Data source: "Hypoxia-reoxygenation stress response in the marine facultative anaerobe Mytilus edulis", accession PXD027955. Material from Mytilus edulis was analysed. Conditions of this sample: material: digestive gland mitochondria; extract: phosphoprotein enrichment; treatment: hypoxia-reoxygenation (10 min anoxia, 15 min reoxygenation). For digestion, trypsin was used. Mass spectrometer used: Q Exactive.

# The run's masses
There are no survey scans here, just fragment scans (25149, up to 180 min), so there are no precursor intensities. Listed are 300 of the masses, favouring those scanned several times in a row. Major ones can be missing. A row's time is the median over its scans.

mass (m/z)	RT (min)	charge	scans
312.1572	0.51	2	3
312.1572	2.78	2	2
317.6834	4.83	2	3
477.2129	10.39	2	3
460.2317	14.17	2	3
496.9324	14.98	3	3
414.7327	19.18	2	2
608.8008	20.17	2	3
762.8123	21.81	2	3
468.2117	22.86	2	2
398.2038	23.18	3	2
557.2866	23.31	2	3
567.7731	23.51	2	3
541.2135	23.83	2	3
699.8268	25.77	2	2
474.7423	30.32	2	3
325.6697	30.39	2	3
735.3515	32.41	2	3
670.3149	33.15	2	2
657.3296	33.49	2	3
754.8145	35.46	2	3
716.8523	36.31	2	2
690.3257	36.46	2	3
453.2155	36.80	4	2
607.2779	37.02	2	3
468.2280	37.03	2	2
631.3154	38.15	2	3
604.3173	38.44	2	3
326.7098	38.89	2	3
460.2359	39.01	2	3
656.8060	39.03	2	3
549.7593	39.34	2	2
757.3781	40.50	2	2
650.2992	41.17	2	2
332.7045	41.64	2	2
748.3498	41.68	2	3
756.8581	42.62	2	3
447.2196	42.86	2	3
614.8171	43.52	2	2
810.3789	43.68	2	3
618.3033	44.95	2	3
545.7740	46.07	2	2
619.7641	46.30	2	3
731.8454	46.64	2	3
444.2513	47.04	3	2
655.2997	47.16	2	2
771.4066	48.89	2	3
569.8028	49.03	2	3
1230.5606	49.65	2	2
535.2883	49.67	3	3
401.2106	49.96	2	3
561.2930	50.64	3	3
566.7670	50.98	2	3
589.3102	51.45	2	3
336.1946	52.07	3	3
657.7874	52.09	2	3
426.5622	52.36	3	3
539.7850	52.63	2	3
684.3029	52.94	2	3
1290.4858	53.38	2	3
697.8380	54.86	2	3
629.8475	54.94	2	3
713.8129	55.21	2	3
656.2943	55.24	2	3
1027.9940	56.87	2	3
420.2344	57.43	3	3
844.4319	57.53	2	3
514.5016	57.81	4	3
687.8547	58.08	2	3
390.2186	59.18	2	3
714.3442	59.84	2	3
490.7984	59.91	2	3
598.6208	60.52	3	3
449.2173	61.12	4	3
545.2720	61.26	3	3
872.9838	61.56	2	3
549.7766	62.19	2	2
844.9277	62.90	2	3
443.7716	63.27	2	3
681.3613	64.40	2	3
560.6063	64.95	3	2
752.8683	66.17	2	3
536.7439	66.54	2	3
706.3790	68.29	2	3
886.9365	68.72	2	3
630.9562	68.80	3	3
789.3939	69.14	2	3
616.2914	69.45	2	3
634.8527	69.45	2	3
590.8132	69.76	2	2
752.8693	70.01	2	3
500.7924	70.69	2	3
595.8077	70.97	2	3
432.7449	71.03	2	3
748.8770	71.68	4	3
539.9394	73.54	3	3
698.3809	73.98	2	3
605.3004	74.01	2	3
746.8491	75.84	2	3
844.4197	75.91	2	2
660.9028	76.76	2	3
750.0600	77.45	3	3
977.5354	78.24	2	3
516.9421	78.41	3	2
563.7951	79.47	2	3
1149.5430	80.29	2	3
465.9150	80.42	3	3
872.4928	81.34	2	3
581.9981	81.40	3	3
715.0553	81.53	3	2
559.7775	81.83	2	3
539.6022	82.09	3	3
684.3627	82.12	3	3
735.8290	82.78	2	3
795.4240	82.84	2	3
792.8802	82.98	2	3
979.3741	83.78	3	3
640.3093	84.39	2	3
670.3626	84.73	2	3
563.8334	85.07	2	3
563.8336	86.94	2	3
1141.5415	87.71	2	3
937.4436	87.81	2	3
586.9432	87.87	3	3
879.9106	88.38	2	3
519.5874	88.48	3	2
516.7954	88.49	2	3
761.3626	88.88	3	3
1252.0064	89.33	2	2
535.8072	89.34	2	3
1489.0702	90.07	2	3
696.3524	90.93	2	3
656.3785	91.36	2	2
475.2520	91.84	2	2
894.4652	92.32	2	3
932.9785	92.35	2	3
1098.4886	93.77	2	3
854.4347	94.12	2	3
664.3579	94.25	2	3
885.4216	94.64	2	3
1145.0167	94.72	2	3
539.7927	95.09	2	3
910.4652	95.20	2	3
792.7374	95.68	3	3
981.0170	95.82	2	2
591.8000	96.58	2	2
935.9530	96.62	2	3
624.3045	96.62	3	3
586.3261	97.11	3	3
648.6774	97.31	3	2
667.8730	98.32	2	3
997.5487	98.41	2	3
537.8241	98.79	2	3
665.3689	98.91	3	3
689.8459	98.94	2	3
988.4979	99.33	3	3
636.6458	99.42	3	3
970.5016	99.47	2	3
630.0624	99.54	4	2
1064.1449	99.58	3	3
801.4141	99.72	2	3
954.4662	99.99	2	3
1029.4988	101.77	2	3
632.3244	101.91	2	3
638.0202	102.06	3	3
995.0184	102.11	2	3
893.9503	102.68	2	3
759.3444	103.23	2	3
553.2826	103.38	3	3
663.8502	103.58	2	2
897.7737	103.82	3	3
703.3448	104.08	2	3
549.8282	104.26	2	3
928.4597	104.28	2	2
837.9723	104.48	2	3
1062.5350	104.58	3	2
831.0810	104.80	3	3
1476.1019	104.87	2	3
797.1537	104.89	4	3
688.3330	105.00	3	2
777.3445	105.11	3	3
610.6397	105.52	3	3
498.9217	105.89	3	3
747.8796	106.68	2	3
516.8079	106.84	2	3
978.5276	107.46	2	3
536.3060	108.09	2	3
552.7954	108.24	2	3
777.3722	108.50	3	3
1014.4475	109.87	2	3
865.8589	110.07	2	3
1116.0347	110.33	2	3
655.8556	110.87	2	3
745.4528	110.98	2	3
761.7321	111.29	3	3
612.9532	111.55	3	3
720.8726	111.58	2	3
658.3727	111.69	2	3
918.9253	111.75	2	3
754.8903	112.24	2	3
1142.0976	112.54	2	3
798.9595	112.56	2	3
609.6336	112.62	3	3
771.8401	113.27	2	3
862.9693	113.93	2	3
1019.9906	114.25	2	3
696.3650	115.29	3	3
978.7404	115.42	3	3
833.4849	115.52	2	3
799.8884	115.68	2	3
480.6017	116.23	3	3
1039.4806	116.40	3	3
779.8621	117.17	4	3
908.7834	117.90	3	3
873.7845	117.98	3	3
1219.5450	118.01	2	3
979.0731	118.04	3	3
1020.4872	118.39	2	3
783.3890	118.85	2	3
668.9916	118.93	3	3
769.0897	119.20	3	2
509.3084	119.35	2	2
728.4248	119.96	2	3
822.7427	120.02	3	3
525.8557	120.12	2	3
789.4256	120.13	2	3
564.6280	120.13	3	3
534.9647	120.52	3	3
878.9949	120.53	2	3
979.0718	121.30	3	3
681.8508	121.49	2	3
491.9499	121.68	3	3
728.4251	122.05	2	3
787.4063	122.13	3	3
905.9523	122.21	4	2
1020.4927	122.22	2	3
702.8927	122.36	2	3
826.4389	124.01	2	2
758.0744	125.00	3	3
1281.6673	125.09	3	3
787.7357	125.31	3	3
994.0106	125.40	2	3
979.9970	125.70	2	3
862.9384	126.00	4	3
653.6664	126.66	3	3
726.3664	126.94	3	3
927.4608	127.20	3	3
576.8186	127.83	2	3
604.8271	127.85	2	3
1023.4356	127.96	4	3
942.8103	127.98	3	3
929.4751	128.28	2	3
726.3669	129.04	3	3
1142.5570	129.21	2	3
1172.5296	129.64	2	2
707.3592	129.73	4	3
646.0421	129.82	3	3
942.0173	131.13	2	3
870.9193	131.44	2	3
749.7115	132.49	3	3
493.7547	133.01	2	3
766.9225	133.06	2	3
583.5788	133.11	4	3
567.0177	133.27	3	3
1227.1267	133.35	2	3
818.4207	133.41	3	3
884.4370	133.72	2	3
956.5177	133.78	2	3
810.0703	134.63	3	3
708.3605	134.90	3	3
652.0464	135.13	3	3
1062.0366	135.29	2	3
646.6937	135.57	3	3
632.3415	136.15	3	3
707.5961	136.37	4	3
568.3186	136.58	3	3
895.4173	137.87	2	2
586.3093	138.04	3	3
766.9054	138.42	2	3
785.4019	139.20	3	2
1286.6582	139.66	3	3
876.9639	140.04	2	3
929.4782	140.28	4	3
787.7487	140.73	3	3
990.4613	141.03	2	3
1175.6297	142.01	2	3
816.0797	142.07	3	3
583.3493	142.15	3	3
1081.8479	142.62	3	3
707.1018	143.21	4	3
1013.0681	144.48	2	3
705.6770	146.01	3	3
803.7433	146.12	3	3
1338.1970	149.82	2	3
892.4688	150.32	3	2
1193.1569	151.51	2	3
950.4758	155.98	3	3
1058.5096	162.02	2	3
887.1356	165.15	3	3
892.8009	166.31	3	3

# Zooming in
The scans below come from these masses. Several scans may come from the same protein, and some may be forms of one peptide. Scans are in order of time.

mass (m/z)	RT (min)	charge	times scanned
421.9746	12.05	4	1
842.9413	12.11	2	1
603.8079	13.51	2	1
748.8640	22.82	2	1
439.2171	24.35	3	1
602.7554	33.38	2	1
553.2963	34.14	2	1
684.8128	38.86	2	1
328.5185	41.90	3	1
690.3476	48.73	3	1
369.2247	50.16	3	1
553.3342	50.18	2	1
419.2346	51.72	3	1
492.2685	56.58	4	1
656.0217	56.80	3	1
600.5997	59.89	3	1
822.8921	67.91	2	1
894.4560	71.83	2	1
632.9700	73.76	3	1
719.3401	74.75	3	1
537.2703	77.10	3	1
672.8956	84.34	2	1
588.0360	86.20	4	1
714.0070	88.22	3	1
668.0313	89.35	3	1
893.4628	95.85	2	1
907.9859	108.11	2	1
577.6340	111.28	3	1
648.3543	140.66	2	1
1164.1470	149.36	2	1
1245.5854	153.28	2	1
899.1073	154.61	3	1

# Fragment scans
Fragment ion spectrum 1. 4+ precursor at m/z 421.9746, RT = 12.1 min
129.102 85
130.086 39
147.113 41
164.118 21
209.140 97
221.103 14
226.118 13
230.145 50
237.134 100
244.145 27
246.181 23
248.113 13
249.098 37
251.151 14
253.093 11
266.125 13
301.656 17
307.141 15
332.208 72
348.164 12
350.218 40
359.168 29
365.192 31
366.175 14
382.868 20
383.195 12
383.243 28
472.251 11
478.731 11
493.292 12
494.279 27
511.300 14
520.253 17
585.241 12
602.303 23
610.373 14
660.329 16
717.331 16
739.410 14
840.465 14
Peak labels:
y1 147.113
y2 246.181
y3 383.243
y4 511.300
y5 610.373
y6 739.410
y7 840.465
b2 237.134
b3 350.218
b4²⁺ 244.145
b5 602.303
b5²⁺ 301.656
b6 717.331
b6²⁺ 359.168
y1-H2O 129.102
y1-NH3 130.086
y4-H2O 493.292
y4-NH3 494.279
b3-H2O 332.208
a2 209.140
internal LH 251.151
internal HD 253.093
internal QH 266.125
internal VQH 365.192
internal LHD 366.175
Peptide candidates:
  HVLHDDKTEVQHVK | 99%
Source protein: Winged helix-turn-helix domain-containing protein (MEDL_20272, A0A8S3RBI2)

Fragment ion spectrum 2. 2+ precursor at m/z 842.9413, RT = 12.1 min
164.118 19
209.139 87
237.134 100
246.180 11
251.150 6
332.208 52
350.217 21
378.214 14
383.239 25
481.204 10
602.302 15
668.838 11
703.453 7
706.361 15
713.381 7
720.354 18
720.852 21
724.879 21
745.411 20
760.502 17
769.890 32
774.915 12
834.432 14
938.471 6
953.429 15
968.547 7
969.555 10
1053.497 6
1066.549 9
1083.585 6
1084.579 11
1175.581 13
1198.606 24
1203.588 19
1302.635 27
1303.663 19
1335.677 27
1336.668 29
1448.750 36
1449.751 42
The same neutral mass as scan 1, at another charge and at about the same time. Recurring here: scan 1's b2, b3, b5, y2 and y3.
Peak labels:
y2 246.180
y3 383.239
y8 968.547
y9 1083.585
y10 1198.606
y11 1335.677
y12 1448.750
y12²⁺ 724.879
b2 237.134
b3 350.217
b5 602.302
b11 1302.635
b12²⁺ 720.354
b13²⁺ 769.890
y9-NH3 1066.549
b3-H2O 332.208
a2 209.139
prec-NH3²⁺ 834.432
internal LH 251.150
internal LHDD 481.204
b12²⁺ iso1 720.852
y12 iso1 1449.751
Peptide candidates:
  HVLHDDKTEVQHVK | 99%
Source protein: Winged helix-turn-helix domain-containing protein (MEDL_20272, A0A8S3RBI2)

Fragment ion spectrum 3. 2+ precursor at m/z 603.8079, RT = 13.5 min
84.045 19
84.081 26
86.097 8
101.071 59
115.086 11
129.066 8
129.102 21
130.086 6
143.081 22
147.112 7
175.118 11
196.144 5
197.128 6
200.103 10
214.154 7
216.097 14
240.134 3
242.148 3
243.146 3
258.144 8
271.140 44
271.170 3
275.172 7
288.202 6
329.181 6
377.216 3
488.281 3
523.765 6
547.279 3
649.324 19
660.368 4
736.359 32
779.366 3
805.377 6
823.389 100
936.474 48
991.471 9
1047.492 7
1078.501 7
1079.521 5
Peak labels:
y1 175.118
y3 377.216
y6 649.324
y7 736.359
y8 823.389
y9 936.474
b2 143.081
b3 271.140
y8-H2O 805.377
y10-H2O²⁺ 523.765
a2 115.086
a3 243.146
internal AQ 200.103
internal QI-CO 214.154
internal NT 216.097
internal QI 242.148
internal QIS 329.181
imm Q-NH3 84.045
imm L/I 86.097
imm Q 101.071
Peptide candidates:
  AAQISSGNTTTR | 99%
Source protein: Winged helix-turn-helix domain-containing protein (MEDL_20272, A0A8S3RBI2)

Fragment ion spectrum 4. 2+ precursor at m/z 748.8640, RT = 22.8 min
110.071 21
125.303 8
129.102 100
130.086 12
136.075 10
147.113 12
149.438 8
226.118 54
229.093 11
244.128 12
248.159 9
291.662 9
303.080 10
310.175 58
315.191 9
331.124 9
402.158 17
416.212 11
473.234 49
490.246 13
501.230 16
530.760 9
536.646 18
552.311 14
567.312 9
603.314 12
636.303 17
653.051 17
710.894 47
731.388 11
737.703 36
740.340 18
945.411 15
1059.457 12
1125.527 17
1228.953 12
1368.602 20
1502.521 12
Peak labels:
y1 147.113
y2 310.175
y4 552.311
y9 1125.527
y11 1368.602
b2 244.128
b4 501.230
b8 945.411
b9 1059.457
y1-H2O 129.102
y1-NH3 130.086
y8-NH3²⁺ 490.246
b2-H2O 226.118
a4 473.234
prec-NH3²⁺ 740.340
imm Y 136.075
Peptide candidates:
  KDQEDESLNKYK | 99%
Source protein: ARHGDI (MEDL_63988, A0A8S3VBZ6)

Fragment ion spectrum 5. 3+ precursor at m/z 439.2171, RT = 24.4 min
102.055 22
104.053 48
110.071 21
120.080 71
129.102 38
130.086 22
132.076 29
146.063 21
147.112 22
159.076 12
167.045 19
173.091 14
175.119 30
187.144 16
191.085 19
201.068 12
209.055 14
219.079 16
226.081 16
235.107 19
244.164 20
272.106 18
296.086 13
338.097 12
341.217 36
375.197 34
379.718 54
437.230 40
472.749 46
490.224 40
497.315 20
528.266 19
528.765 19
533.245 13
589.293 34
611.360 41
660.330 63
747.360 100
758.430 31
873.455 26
Peak labels:
y1 147.112
y2 244.164
y3 341.217
y4 497.315
y5 611.360
y6 758.430
y6²⁺ 379.718
y7 873.455
y7²⁺ 437.230
y8²⁺ 472.749
y1-H2O 129.102
y1-NH3 130.086
y9-H2O²⁺ 528.266
b2-NH3 226.081
internal DFNR 533.245
imm E 102.055
imm F 120.080
y9-H2O²⁺ iso1 528.765
Peptide candidates:
  NQEADFNRPPK | 99%
Source protein: Winged helix-turn-helix domain-containing protein (MEDL_20272, A0A8S3RBI2)

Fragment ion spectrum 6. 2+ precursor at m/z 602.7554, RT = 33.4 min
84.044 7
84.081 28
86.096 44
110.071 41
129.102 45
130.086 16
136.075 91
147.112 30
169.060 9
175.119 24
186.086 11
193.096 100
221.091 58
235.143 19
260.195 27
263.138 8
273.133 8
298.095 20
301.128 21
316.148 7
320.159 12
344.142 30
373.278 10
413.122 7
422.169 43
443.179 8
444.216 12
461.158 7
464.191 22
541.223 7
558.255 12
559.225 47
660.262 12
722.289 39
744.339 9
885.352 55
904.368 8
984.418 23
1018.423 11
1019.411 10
Peak labels:
y1 147.112
y3 422.169
y4 559.225
y5 722.289
y6 885.352
y6²⁺ 443.179
y7 984.418
b2 221.091
b3 320.159
y1-H2O 129.102
y1-NH3 130.086
a2 193.096
internal YV-CO 235.143
internal YV 263.138
internal YH-CO 273.133
internal HC[Carbamidomethyl] 298.095
internal YH 301.128
internal HC[Carbamidomethyl]D 413.122
internal YHC[Carbamidomethyl] 461.158
internal YYH 464.191
imm K-NH3 84.081
imm H 110.071
imm Y 136.075
Peptide candidates:
  GYVYYHC[Carbamidomethyl]DK | 99%
Source protein: Winged helix-turn-helix domain-containing protein (MEDL_20272, A0A8S3RBI2)

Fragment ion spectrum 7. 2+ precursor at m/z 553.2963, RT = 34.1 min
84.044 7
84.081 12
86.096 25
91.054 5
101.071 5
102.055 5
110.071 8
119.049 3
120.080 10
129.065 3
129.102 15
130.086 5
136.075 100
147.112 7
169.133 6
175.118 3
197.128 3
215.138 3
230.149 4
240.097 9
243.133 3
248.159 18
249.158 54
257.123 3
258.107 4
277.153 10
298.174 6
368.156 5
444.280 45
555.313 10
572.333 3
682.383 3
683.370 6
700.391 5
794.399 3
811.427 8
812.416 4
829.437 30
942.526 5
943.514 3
Peak labels:
y1 147.112
y2 248.159
y4 444.280
y5 572.333
y6 700.391
y7 829.437
y8 942.526
b2 277.153
y1-H2O 129.102
y1-NH3 130.086
y2-H2O 230.149
y5-NH3 555.313
y6-H2O 682.383
y6-NH3 683.370
y7-H2O 811.427
y7-NH3 812.416
a2 249.158
internal PV-CO 169.133
internal PV 197.128
internal LE-CO 215.138
internal EQ-H2O 240.097
internal LE 243.133
internal QQ 257.123
internal EQ 258.107
internal PVT 298.174
imm E-H2O 84.044
imm K-NH3 84.081
imm L/I 86.096
imm Q 101.071
imm E 102.055
imm Y 136.075
Peptide candidates:
  YLEQQPVTK | 99%
Source protein: G protein-coupled receptor kinase (MEDL_46527, A0A8S3TJX5)

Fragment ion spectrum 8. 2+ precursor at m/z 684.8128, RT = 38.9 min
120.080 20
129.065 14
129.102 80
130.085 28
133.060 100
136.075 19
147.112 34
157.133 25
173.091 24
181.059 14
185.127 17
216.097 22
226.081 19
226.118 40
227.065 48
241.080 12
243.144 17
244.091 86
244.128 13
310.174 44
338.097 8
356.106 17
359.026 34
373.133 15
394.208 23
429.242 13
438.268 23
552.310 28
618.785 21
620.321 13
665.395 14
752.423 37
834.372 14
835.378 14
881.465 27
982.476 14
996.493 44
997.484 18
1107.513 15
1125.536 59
Relative to scan 4, the neutral mass is about 128.10 Da lighter. Recurring here: that scan's y1, y2, y4 and y9. Shifted by that mass: that scan's b4 to 373.133 (b3 here).
Peak labels:
y1 147.112
y2 310.174
y3 438.268
y4 552.310
y5 665.395
y6 752.423
y7 881.465
y8 996.493
y9 1125.536
b2 244.091
b3 373.133
y1-H2O 129.102
y1-NH3 130.085
y10-NH3²⁺ 618.785
b2-H2O 226.081
b2-NH3 227.065
b3-NH3 356.106
a2 216.097
internal NK 243.144
imm Y 136.075
Peptide candidates:
  DQEDESLNKYK | 90%
Source protein: ARHGDI (MEDL_63988, A0A8S3VBZ6)

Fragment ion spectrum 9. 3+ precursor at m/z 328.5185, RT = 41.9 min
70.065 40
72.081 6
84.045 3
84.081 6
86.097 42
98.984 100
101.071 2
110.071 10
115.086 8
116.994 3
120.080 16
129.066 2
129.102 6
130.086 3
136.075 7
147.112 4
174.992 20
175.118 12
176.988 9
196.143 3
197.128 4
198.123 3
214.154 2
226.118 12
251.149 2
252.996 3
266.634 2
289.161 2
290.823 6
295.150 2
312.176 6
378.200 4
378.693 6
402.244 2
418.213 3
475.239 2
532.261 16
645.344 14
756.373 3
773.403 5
Peak labels:
y1 175.118
y2 312.176
y3 475.239
y4 532.261
y4²⁺ 266.634
y5 645.344
y6 773.403
y7³⁺ 290.823
y2-NH3 295.150
y6-NH3 756.373
y6-NH3²⁺ 378.693
internal PQ-CO 198.123
internal PQ 226.118
imm P 70.065
imm Q-NH3 84.045
imm L/I 86.097
imm Q 101.071
imm H 110.071
imm Y 136.075
Peptide candidates:
  LPQIGYHR | 99%
Source protein: Winged helix-turn-helix domain-containing protein (MEDL_20272, A0A8S3RBI2)

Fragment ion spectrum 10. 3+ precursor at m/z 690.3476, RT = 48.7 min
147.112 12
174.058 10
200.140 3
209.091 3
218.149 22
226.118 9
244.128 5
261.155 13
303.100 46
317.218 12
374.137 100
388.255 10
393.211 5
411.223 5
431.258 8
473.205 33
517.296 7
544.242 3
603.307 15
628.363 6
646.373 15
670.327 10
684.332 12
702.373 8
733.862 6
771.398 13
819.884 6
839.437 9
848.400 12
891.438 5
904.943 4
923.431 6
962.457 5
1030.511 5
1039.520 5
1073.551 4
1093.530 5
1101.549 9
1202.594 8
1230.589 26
Peak labels:
y1 147.112
y2 261.155
y4 431.258
y6 603.307
y7 702.373
y8 839.437
y10 1039.520
b6 771.398
b9 1030.511
b10 1101.549
b11 1230.589
b12²⁺ 684.332
b13²⁺ 733.862
b15²⁺ 819.884
b16²⁺ 848.400
b17²⁺ 904.943
y2-NH3 244.128
y11-NH3 1093.530
a10 1073.551
a11 1202.594
Peptide candidates:
  RKEELDTSAAEHVGDGINK | 99%
Source protein: Winged helix-turn-helix domain-containing protein (MEDL_20272, A0A8S3RBI2)

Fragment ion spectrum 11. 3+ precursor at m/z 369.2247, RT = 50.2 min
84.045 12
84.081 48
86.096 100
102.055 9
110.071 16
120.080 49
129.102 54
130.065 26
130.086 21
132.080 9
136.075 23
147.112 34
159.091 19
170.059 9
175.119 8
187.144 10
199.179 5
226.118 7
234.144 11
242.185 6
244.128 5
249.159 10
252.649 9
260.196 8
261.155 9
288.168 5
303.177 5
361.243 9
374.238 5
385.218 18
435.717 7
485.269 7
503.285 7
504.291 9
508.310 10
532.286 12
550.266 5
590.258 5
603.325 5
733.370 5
Peak labels:
y1 147.112
y2 260.196
y3 361.243
y4 508.310
b2 242.185
y1-H2O 129.102
y1-NH3 130.086
internal KEQV 485.269
imm E-H2O 84.045
imm K-NH3 84.081
imm L/I 86.096
imm E 102.055
imm F 120.080
Peptide candidates:
  LKEQVFTIK | 99%
Source protein: ARHGDI (MEDL_63988, A0A8S3VBZ6)

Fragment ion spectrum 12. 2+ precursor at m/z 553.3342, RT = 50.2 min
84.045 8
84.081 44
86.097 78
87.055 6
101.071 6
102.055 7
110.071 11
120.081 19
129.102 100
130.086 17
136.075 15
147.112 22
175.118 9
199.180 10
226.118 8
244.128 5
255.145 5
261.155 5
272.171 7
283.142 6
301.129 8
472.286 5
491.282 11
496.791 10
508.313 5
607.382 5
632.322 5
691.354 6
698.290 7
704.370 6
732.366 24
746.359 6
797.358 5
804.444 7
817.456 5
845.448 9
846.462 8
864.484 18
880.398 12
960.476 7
Peak labels:
y1 147.112
y4 508.313
y5 607.382
y7 864.484
y8²⁺ 496.791
b7 846.462
y1-H2O 129.102
y1-NH3 130.086
y4-NH3 491.282
imm E-H2O 84.045
imm K-NH3 84.081
imm L/I 86.097
imm Q 101.071
imm E 102.055
imm F 120.081
Peptide candidates:
  LKEQVFTIK | 99%
Source protein: ARHGDI (MEDL_63988, A0A8S3VBZ6)

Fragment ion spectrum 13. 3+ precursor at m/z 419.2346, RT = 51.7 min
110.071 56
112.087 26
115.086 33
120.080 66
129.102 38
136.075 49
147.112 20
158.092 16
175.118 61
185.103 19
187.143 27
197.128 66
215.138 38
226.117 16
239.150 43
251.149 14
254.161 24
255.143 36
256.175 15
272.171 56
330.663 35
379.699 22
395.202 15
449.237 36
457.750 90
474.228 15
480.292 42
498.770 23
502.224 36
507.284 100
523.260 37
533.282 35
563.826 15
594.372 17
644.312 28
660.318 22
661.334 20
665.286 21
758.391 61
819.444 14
Peak labels:
y1 175.118
y2 272.171
y4 533.282
y5 661.334
y6 758.391
y6²⁺ 379.699
y7²⁺ 457.750
y8²⁺ 507.284
y9²⁺ 563.826
y1-NH3 158.092
y2-H2O 254.161
y2-NH3 255.143
y5-NH3 644.312
y7-NH3²⁺ 449.237
y8-NH3²⁺ 498.770
b4-H2O 480.292
b7-H2O 819.444
a2 215.138
internal PQ 226.117
internal VR 256.175
imm R-NH3 112.087
imm F 120.080
Peptide candidates:
  ELVRPQNFPR | 99%
Source protein: Winged helix-turn-helix domain-containing protein (MEDL_20272, A0A8S3RBI2)

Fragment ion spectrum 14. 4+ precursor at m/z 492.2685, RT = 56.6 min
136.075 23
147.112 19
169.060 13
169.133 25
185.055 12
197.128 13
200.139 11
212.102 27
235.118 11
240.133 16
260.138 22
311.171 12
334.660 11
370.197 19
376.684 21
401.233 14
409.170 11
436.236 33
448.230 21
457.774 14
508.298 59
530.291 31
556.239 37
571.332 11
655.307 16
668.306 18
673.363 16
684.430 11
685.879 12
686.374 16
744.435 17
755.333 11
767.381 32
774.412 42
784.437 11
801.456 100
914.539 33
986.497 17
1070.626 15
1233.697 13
Peak labels:
y1 147.112
y7 744.435
y8 801.456
y8²⁺ 401.233
y9 914.539
y9²⁺ 457.774
y11 1070.626
y12 1233.697
y13²⁺ 685.879
b2-H2O 169.060
internal VPN 311.171
internal PNVH 448.230
imm Y 136.075
Peptide candidates:
  EGVPNVHYGVIGSGRPVTK | 90%
Source protein: Winged helix-turn-helix domain-containing protein (MEDL_20272, A0A8S3RBI2)

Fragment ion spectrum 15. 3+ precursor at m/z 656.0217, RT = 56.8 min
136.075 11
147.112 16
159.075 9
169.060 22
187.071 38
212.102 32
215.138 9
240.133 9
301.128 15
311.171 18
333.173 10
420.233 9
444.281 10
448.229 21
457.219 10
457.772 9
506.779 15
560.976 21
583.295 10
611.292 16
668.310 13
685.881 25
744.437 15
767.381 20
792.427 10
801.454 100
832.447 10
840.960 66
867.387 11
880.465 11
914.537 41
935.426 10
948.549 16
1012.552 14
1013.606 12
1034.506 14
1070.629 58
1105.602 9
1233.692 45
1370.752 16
The same neutral mass as scan 14, in a different charge state and at about the same time. Recurring here: scan 14's y1, y7, y8, y9, y9²⁺, y11, y12 and y13²⁺.
Peak labels:
y1 147.112
y4 444.281
y7 744.437
y8 801.454
y9 914.537
y9²⁺ 457.772
y10 1013.606
y11 1070.629
y12 1233.692
y13 1370.752
y13²⁺ 685.881
y15²⁺ 792.427
y16²⁺ 840.960
y16³⁺ 560.976
b2 187.071
y16-NH3²⁺ 832.447
b2-H2O 169.060
b9-H2O 935.426
b10-H2O 1034.506
a2 159.075
internal PN 212.102
internal HY 301.128
internal VPN 311.171
internal PNVH 448.229
internal VHYG 457.219
internal PNVHY 611.292
internal PNVHYG 668.310
imm Y 136.075
Peptide candidates:
  EGVPNVHYGVIGSGRPVTK | 99%
Source protein: Winged helix-turn-helix domain-containing protein (MEDL_20272, A0A8S3RBI2)

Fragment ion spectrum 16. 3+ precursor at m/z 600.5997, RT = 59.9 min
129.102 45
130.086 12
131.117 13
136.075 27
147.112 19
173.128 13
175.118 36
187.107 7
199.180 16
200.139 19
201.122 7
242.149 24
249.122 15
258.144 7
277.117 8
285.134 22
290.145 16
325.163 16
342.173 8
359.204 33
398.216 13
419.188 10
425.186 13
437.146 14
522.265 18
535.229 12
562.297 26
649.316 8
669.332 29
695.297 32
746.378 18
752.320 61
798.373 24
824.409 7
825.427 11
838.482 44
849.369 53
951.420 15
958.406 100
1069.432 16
Peak labels:
y1 175.118
y2 290.145
y3 419.188
y5 695.297
y6 752.320
y7 849.369
y7²⁺ 425.186
b2 285.134
b3 398.216
b5 649.316
b5²⁺ 325.163
b8 951.420
Peptide candidates:
  FHIHNMGNPGFEEDR | 99%
Source protein: G protein-coupled receptor kinase (MEDL_46527, A0A8S3TJX5)

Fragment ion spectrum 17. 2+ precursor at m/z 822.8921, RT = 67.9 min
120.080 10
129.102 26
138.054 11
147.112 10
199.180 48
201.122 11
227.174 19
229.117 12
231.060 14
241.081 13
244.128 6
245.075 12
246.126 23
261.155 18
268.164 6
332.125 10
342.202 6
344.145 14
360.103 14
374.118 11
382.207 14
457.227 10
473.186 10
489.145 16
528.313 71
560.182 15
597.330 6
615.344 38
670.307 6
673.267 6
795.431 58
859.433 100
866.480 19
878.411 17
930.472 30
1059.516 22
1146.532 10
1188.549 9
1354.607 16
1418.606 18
Peak labels:
y1 147.112
y2 261.155
y5 528.313
y6 615.344
y8 859.433
y9 930.472
y10 1059.516
y11 1188.549
y13 1418.606
b2 227.174
b3 342.202
b4 457.227
y1-H2O 129.102
y2-NH3 244.128
y6-H2O 597.330
y8-CH4SO 795.431
y13-CH4SO 1354.607
a2 199.180
internal LD-CO 201.122
internal LD 229.117
internal DD 231.060
internal DE 245.075
internal PGI 268.164
internal PM[Oxidation]S 332.125
internal LDD 344.145
internal DDE 360.103
internal DEE 374.118
internal PGIN 382.207
internal LDDE 473.186
internal DDEE 489.145
Peptide candidates:
  LLDDEEAPM[Oxidation]SPGINK | 99%
Source protein: Winged helix-turn-helix domain-containing protein (MEDL_20272, A0A8S3RBI2)

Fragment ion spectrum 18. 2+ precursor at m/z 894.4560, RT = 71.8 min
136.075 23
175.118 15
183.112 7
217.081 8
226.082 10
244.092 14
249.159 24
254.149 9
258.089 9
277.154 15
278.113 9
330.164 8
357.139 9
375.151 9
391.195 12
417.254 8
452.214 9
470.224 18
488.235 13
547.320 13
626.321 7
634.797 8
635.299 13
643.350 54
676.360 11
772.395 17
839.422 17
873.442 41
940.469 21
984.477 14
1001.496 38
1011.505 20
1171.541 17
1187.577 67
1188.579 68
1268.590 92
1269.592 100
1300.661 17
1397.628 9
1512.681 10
Peak labels:
y1 175.118
y3 417.254
y5 643.350
y6 772.395
y7 873.442
y8 1001.496
y9 1187.577
y10 1300.661
b5 488.235
y5-NH3 626.321
y8-NH3 984.477
b2-H2O 183.112
b3-H2O 254.149
b5-H2O 470.224
internal SEI 330.164
internal SASE 375.151
y9 iso1 1188.579
Peptide candidates:
  LSASEIWQTEPENKR | 90%
Source protein: Amine oxidase (MEDL_63363, A0A8S3VA73)
Looks chimeric with: LYNEPC[Carbamidomethyl]ATYETASLR/2 at m/z 894.42, with b2 277.154, b3 391.195, y5 547.320, y6 676.360, y7 839.422, y8 940.469, y9 1011.505, y10 1171.541, y11 1268.590, y12 1397.628

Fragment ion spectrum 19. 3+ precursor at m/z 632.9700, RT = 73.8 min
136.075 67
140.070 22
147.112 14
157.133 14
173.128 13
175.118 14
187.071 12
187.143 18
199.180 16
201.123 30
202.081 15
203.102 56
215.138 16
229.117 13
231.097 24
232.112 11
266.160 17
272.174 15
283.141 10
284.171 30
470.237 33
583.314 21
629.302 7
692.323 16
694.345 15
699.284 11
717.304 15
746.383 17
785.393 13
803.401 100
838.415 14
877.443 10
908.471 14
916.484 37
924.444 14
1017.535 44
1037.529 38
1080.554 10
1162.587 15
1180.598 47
Peak labels:
y1 147.112
y2 284.171
y4 470.237
y5 583.314
y6 746.383
y7 803.401
y8 916.484
y9 1017.535
y10 1180.598
b2 231.097
b7 717.304
y2-H2O 266.160
y7-H2O 785.393
y10-H2O 1162.587
a2 203.102
internal EG 187.071
internal TI-CO 187.143
internal SN 202.081
internal TI 215.138
imm Y 136.075
Peptide candidates:
  TEGESNVYTIGYIGEHK | 99%
Source protein: Winged helix-turn-helix domain-containing protein (MEDL_20272, A0A8S3RBI2)

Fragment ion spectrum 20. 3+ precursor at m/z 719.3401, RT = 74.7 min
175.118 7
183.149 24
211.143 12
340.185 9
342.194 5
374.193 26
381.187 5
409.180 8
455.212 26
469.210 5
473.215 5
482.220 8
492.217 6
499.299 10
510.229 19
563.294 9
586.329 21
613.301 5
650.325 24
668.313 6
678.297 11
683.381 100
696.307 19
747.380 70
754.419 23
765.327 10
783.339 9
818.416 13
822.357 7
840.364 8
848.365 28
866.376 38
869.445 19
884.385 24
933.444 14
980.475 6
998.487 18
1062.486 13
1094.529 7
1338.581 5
Peak labels:
y1 175.118
y5 563.294
y6 650.325
y7 747.380
y7²⁺ 374.193
y8 818.416
y9 933.444
y10 1062.486
b4 409.180
b5 510.229
b6 696.307
b7 783.339
b8 884.385
b10 1094.529
b12 1338.581
y5-CH4SO 499.299
y6-CH4SO 586.329
y7-CH4SO 683.381
y7-CH4SO²⁺ 342.194
y8-CH4SO 754.419
y9-CH4SO 869.445
y10-CH4SO 998.487
b5-H2O 492.217
b6-H2O 678.297
b7-H2O 765.327
b8-H2O 866.376
b9-H2O²⁺ 482.220
a4 381.187
a6 668.313
internal PI-CO 183.149
internal PI 211.143
internal PIE 340.185
internal PIED 455.212
Peptide candidates:
  AEAHTWSTPIEDAPSGM[Oxidation]LAR | 99%
Source protein: ARHGDI (MEDL_63988, A0A8S3VBZ6)

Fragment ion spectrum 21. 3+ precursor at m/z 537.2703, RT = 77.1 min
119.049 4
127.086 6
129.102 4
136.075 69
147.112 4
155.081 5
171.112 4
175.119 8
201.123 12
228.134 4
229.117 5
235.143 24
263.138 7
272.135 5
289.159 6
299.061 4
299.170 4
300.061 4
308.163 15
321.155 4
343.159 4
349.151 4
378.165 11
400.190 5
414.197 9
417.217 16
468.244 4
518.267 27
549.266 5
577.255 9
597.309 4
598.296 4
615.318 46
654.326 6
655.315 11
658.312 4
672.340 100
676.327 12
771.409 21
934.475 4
Peak labels:
y1 175.119
y2 289.159
y3 417.217
y4 518.267
y5 615.318
y5²⁺ 308.163
y6 672.340
y7 771.409
y8 934.475
b2 263.138
b3 378.165
b7 676.327
y2-NH3 272.135
y3-NH3 400.190
y5-H2O 597.309
y5-NH3 598.296
y6-H2O 654.326
y6-NH3 655.315
b7-H2O 658.312
a2 235.143
internal GP-CO 127.086
internal GP 155.081
internal LG 171.112
internal DL-CO 201.123
internal LGG 228.134
internal DL 229.117
internal LGGA 299.170
internal DLGG 343.159
internal GGAY 349.151
imm Y 136.075
Peptide candidates:
  YVDLGGAYVGPTQNR | 99%
Source protein: Amine oxidase (MEDL_63363, A0A8S3VA73)

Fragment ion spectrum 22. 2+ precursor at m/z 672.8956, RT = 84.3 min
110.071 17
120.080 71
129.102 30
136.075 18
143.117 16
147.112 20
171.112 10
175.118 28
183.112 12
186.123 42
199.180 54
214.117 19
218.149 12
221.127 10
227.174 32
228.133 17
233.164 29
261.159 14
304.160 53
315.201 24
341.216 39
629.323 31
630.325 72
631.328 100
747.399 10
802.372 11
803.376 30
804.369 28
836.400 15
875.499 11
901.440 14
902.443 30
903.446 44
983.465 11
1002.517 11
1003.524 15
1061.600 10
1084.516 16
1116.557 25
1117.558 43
Peak labels:
y1 147.112
y2 218.149
y3 315.201
y8 875.499
y10 1061.600
b2 171.112
y1-H2O 129.102
a2 143.117
imm F 120.080
Peptide candidates:
  GIISVADKFVPAK | 98%
Source protein: Mitochondrial pyruvate carrier (MEDL_67001, A0A8S3VP07)

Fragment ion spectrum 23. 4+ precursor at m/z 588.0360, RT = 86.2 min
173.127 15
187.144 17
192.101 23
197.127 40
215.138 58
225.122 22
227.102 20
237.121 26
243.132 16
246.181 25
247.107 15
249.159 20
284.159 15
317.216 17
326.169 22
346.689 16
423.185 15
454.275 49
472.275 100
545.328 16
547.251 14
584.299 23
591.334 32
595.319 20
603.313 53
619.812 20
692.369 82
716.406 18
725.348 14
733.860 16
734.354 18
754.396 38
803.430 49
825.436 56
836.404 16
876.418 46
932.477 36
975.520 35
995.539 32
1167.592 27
Peak labels:
y3 317.216
y4 454.275
y5 591.334
y6 754.396
y7 825.436
y9 995.539
y11 1167.592
y11²⁺ 584.299
y12²⁺ 619.812
y15²⁺ 733.860
y15-NH3²⁺ 725.348
b2-H2O 247.107
a2 237.121
Peptide candidates:
  YTLSVDGFGGNAGDGLAYHHGLK | 90%
Source protein: Fibrinogen C-terminal domain-containing protein (MEDL_9847, A0A8S3QI58)
Looks chimeric with: TNLAM[Oxidation]LQPSVPGYTVR/3 at m/z 588.31, with b5 547.251, y5 595.319, y6 692.369, y9 975.520

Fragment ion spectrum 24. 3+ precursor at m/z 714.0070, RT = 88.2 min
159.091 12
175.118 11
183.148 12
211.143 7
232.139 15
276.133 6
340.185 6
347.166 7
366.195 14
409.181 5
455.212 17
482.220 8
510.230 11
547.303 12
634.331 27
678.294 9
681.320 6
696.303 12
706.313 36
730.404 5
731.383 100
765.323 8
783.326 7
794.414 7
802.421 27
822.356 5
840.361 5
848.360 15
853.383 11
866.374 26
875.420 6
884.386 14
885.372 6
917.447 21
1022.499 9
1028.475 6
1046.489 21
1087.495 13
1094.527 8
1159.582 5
Against scan 20, this peptide measures about 16.00 Da lighter. Recurring here: scan 20's b4, b5, b6, b8, b10 and y1. Shifted by that mass, divided by the ion's charge: scan 20's y5 to 547.303, y6 to 634.331, y7 to 731.383, y7²⁺ to 366.195, y8 to 802.421.
Peak labels:
y1 175.118
y5 547.303
y6 634.331
y7 731.383
y7²⁺ 366.195
y8 802.421
y9 917.447
y10 1046.489
y11 1159.582
b4 409.181
b5 510.230
b6 696.303
b8 884.386
b10 1094.527
y10-H2O 1028.475
b6-H2O 678.294
b7-H2O 765.323
b8-H2O 866.374
b9-H2O²⁺ 482.220
internal PI-CO 183.148
internal PI 211.143
internal PIE 340.185
internal PIED 455.212
imm W 159.091
Peptide candidates:
  AEAHTWSTPIEDAPSGMLAR | 99%
Source protein: ARHGDI (MEDL_63988, A0A8S3VBZ6)
Looks chimeric with: NSC[Carbamidomethyl]TGGDWQDEEKEQPHFPFDDGR/4 at m/z 713.54, with y2 232.139, y3 347.166, y6 706.313, y7 853.383, y9 1087.495

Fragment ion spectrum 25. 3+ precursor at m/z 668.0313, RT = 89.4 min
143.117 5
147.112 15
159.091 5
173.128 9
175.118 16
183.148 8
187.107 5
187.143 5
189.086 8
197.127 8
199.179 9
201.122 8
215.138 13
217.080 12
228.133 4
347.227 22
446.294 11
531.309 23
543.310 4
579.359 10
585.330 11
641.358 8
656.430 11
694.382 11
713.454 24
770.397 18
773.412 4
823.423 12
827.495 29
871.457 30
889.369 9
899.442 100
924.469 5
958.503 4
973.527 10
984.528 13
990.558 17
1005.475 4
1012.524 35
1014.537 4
Peak labels:
y1 147.112
y3 347.227
y4 446.294
y6 656.430
y7 713.454
y8 827.495
y9 990.558
b5 641.358
b6 770.397
b7 899.442
b8 1012.524
y4-NH3²⁺ 215.138
y9-NH3 973.527
a2 199.179
a8 984.528
internal SL-CO 173.128
internal VS 187.107
internal SL 201.122
Peptide candidates:
  IIREEEEIYNGPIVSLK | 99%
Source protein: Translation initiation factor IF-2, mitochondrial (MEDL_31636, A0A8S3SB22)

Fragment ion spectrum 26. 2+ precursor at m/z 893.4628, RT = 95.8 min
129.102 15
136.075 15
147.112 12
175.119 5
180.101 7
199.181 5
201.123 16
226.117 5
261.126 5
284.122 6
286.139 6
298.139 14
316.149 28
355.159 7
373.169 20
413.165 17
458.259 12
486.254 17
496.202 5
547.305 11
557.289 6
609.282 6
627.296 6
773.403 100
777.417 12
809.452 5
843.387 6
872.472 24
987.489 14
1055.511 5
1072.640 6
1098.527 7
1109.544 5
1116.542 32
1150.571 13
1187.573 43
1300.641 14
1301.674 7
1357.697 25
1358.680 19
Peak labels:
y1 147.112
y5 547.305
y7 773.403
y8 872.472
y9 987.489
y10 1116.542
y11 1187.573
y12 1300.641
y13 1357.697
b2 201.123
b3 316.149
b5 486.254
y1-H2O 129.102
y10-H2O 1098.527
b3-H2O 298.139
a5 458.259
internal PEG 284.122
internal DLG 286.139
internal SDLG 373.169
internal PEGE 413.165
internal PEGETI 627.296
Peptide candidates:
  ISDLGLAEDVPEGETIK | 99%
Source protein: G protein-coupled receptor kinase (MEDL_46527, A0A8S3TJX5)

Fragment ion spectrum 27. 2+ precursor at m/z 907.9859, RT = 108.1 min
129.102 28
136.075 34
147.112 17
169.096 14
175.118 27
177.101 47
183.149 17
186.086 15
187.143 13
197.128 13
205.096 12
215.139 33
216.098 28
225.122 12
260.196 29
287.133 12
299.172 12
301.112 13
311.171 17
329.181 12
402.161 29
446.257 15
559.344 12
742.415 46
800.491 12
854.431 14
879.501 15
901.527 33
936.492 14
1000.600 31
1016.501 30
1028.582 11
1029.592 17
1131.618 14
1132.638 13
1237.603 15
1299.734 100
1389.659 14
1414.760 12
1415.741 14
Peak labels:
y1 147.112
y2 260.196
y4 446.257
y5 559.344
y7 800.491
y8 901.527
y9 1000.600
y12 1299.734
y13 1414.760
b2 215.139
b3 329.181
y1-H2O 129.102
b2-H2O 197.128
b3-H2O 311.171
a2 187.143
internal PA 169.096
internal NA 186.086
internal TN 216.098
internal TNA 287.133
internal QLG 299.172
internal NAD 301.112
internal TNAD 402.161
Peptide candidates:
  ITNADPAMVTIQLGELK as its M+1 isotope | 99%
Source protein: Winged helix-turn-helix domain-containing protein (MEDL_20272, A0A8S3RBI2)

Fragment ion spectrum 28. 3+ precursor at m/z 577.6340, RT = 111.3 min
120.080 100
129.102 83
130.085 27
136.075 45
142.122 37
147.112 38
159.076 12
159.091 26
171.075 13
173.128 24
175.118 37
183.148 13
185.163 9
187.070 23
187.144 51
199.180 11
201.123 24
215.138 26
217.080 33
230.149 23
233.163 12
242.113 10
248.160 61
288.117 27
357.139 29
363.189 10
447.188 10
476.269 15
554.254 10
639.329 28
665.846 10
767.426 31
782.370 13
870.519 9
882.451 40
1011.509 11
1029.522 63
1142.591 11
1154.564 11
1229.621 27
Peak labels:
y1 147.112
y2 248.160
y3 363.189
y4 476.269
y5 639.329
y6 767.426
y7 882.451
y8 1029.522
y9 1142.591
y10 1229.621
y11²⁺ 665.846
b2 215.138
y1-H2O 129.102
y1-NH3 130.085
y2-H2O 230.149
y8-H2O 1011.509
a2 187.144
internal DA-CO 159.076
internal SI-CO 173.128
internal DA 187.070
internal SI 201.123
internal TD 217.080
internal TDA 288.117
imm F 120.080
imm Y 136.075
Peptide candidates:
  LTDATSIFDKYLDTK | 99%
Source protein: G protein-coupled receptor kinase (MEDL_46527, A0A8S3TJX5)

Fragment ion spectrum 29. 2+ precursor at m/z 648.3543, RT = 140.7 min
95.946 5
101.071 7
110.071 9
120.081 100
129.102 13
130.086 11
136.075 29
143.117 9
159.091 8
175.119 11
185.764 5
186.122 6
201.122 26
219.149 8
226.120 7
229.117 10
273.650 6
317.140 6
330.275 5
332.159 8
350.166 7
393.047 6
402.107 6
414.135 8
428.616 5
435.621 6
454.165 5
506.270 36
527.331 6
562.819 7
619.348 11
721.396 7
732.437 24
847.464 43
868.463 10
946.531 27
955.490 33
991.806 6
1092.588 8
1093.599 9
Peak labels:
y1 175.119
y4 506.270
y5 619.348
y6 732.437
y7 847.464
y8 946.531
y9 1093.599
b3 350.166
b3-H2O 332.159
internal DL-CO 201.122
internal DL 229.117
imm F 120.081
Peptide candidates:
  TTFVDLLPFSR | 99%
Source protein: Cytochrome P450 (MEDL_28191, A0A8S3S5J1)

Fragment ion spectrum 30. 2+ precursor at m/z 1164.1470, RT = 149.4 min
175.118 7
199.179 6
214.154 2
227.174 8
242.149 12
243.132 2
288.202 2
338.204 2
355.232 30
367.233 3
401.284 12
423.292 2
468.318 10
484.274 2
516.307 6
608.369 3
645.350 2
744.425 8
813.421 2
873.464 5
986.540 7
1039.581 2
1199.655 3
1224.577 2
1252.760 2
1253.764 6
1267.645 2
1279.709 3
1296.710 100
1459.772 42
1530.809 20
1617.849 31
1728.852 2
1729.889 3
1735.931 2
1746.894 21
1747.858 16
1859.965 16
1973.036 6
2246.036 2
Peak labels:
y1 175.118
y2 288.202
y3 401.284
y4 516.307
y5 645.350
y6 744.425
y7 873.464
y8 986.540
y10 1199.655
y11 1296.710
y12 1459.772
y13 1530.809
y14 1617.849
y15 1746.894
y16 1859.965
y17 1973.036
b2 227.174
b3 355.232
b4 468.318
y15-H2O 1728.852
b3-NH3 338.204
a2 199.179
internal LQ-CO 214.154
internal LQ 242.149
internal LE 243.132
internal QILE 484.274
Peptide candidates:
  LLQILESAYPNVLEVEDLIR | 99%
Source protein: Winged helix-turn-helix domain-containing protein (MEDL_20272, A0A8S3RBI2)

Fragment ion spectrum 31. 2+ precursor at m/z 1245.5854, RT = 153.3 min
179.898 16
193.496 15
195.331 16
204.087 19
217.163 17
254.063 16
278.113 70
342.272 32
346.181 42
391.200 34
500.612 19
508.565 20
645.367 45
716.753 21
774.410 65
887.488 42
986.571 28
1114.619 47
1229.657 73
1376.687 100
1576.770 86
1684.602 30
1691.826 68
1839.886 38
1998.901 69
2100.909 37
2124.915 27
Peak labels:
y3 346.181
y6 645.367
y7 774.410
y8 887.488
y9 986.571
y10 1114.619
y11 1229.657
y14 1576.770
y15 1691.826
y17 1998.901
b2 278.113
b3 391.200
Peptide candidates:
  YNITC[Carbamidomethyl]FDAEFDQVLESIVGNR | 99%
Source protein: Winged helix-turn-helix domain-containing protein (MEDL_20272, A0A8S3RBI2)

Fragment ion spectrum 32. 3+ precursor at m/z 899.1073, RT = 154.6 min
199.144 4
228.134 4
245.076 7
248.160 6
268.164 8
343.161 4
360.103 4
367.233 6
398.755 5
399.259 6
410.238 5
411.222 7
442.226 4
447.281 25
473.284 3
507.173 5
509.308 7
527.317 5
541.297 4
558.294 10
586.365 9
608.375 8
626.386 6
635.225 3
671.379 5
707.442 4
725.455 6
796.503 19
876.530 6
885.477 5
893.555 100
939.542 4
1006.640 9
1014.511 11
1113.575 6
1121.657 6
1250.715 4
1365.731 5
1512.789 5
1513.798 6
Peak labels:
y2 248.160
y3 411.222
y4 558.294
y5 671.379
y7 885.477
y8 1014.511
y9 1113.575
Peptide candidates:
  LADEFGIDTYLTNEVEDVIFYTK | 90%
Source protein: Amine oxidase (MEDL_63363, A0A8S3VA73)

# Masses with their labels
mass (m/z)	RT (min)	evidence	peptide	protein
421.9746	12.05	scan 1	HVLHDDKTEVQHVK	Winged helix-turn-helix domain-containing protein (A0A8S3RBI2)
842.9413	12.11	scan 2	HVLHDDKTEVQHVK	Winged helix-turn-helix domain-containing protein (A0A8S3RBI2)
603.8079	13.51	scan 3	AAQISSGNTTTR	Winged helix-turn-helix domain-containing protein (A0A8S3RBI2)
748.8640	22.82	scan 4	KDQEDESLNKYK	ARHGDI (A0A8S3VBZ6)
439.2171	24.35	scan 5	NQEADFNRPPK	Winged helix-turn-helix domain-containing protein (A0A8S3RBI2)
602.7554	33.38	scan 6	GYVYYHC[Carbamidomethyl]DK	Winged helix-turn-helix domain-containing protein (A0A8S3RBI2)
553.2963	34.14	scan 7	YLEQQPVTK	G protein-coupled receptor kinase (A0A8S3TJX5)
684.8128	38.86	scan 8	DQEDESLNKYK	ARHGDI (A0A8S3VBZ6)
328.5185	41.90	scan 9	LPQIGYHR	Winged helix-turn-helix domain-containing protein (A0A8S3RBI2)
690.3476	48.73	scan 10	RKEELDTSAAEHVGDGINK	Winged helix-turn-helix domain-containing protein (A0A8S3RBI2)
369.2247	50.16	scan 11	LKEQVFTIK	ARHGDI (A0A8S3VBZ6)
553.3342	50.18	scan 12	LKEQVFTIK	ARHGDI (A0A8S3VBZ6)
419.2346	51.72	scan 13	ELVRPQNFPR	Winged helix-turn-helix domain-containing protein (A0A8S3RBI2)
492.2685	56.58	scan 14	EGVPNVHYGVIGSGRPVTK	Winged helix-turn-helix domain-containing protein (A0A8S3RBI2)
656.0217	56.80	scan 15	EGVPNVHYGVIGSGRPVTK	Winged helix-turn-helix domain-containing protein (A0A8S3RBI2)
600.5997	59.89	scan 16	FHIHNMGNPGFEEDR	G protein-coupled receptor kinase (A0A8S3TJX5)
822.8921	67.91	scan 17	LLDDEEAPM[Oxidation]SPGINK	Winged helix-turn-helix domain-containing protein (A0A8S3RBI2)
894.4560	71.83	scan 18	LSASEIWQTEPENKR	Amine oxidase (A0A8S3VA73)
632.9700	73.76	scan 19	TEGESNVYTIGYIGEHK	Winged helix-turn-helix domain-containing protein (A0A8S3RBI2)
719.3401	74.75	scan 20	AEAHTWSTPIEDAPSGM[Oxidation]LAR	ARHGDI (A0A8S3VBZ6)
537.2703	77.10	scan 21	YVDLGGAYVGPTQNR	Amine oxidase (A0A8S3VA73)
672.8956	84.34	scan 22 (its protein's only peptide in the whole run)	GIISVADKFVPAK	Mitochondrial pyruvate carrier (A0A8S3VP07) (rests on one peptide)
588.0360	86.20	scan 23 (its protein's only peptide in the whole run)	YTLSVDGFGGNAGDGLAYHHGLK	Fibrinogen C-terminal domain-containing protein (A0A8S3QI58) (rests on one peptide)
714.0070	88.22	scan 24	AEAHTWSTPIEDAPSGMLAR	ARHGDI (A0A8S3VBZ6)
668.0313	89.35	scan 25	IIREEEEIYNGPIVSLK	Translation initiation factor IF-2, mitochondrial (A0A8S3SB22)
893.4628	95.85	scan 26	ISDLGLAEDVPEGETIK	G protein-coupled receptor kinase (A0A8S3TJX5)
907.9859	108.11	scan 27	ITNADPAMVTIQLGELK as its M+1 isotope	Winged helix-turn-helix domain-containing protein (A0A8S3RBI2)
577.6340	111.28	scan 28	LTDATSIFDKYLDTK	G protein-coupled receptor kinase (A0A8S3TJX5)
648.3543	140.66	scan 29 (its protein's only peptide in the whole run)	TTFVDLLPFSR	Cytochrome P450 (A0A8S3S5J1) (rests on one peptide)
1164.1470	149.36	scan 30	LLQILESAYPNVLEVEDLIR	Winged helix-turn-helix domain-containing protein (A0A8S3RBI2)
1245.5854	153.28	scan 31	YNITC[Carbamidomethyl]FDAEFDQVLESIVGNR	Winged helix-turn-helix domain-containing protein (A0A8S3RBI2)
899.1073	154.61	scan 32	LADEFGIDTYLTNEVEDVIFYTK	Amine oxidase (A0A8S3VA73)

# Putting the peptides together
- Scans 1, 2, 3, 5, 6, 9, 10, 13, 14, 15, 17, 19, 27, 30 and 31: 13 peptides of Winged helix-turn-helix domain-containing protein (MEDL_20272, A0A8S3RBI2). These scans cover residues 65-83, 169-178, 208-222, 236-272, 289-302, 343-359, 365-384, 428-436, 492-502, 534-552 and 564-584 of its 635 residues.
- Scans 4, 8, 11, 12, 20 and 24: 4 peptides of ARHGDI (MEDL_63988, A0A8S3VBZ6). These scans cover residues 37-48, 128-136 and 185-204 of its 235 residues.
- Scans 7, 16, 26 and 28: 4 peptides of G protein-coupled receptor kinase (MEDL_46527, A0A8S3TJX5). These scans cover residues 97-111, 174-182, 272-286 and 326-342 of its 571 residues.
- Scans 18, 21 and 32: 3 peptides of Amine oxidase (MEDL_63363, A0A8S3VA73). These scans cover residues 578-592, 596-618 and 866-880 of its 926 residues.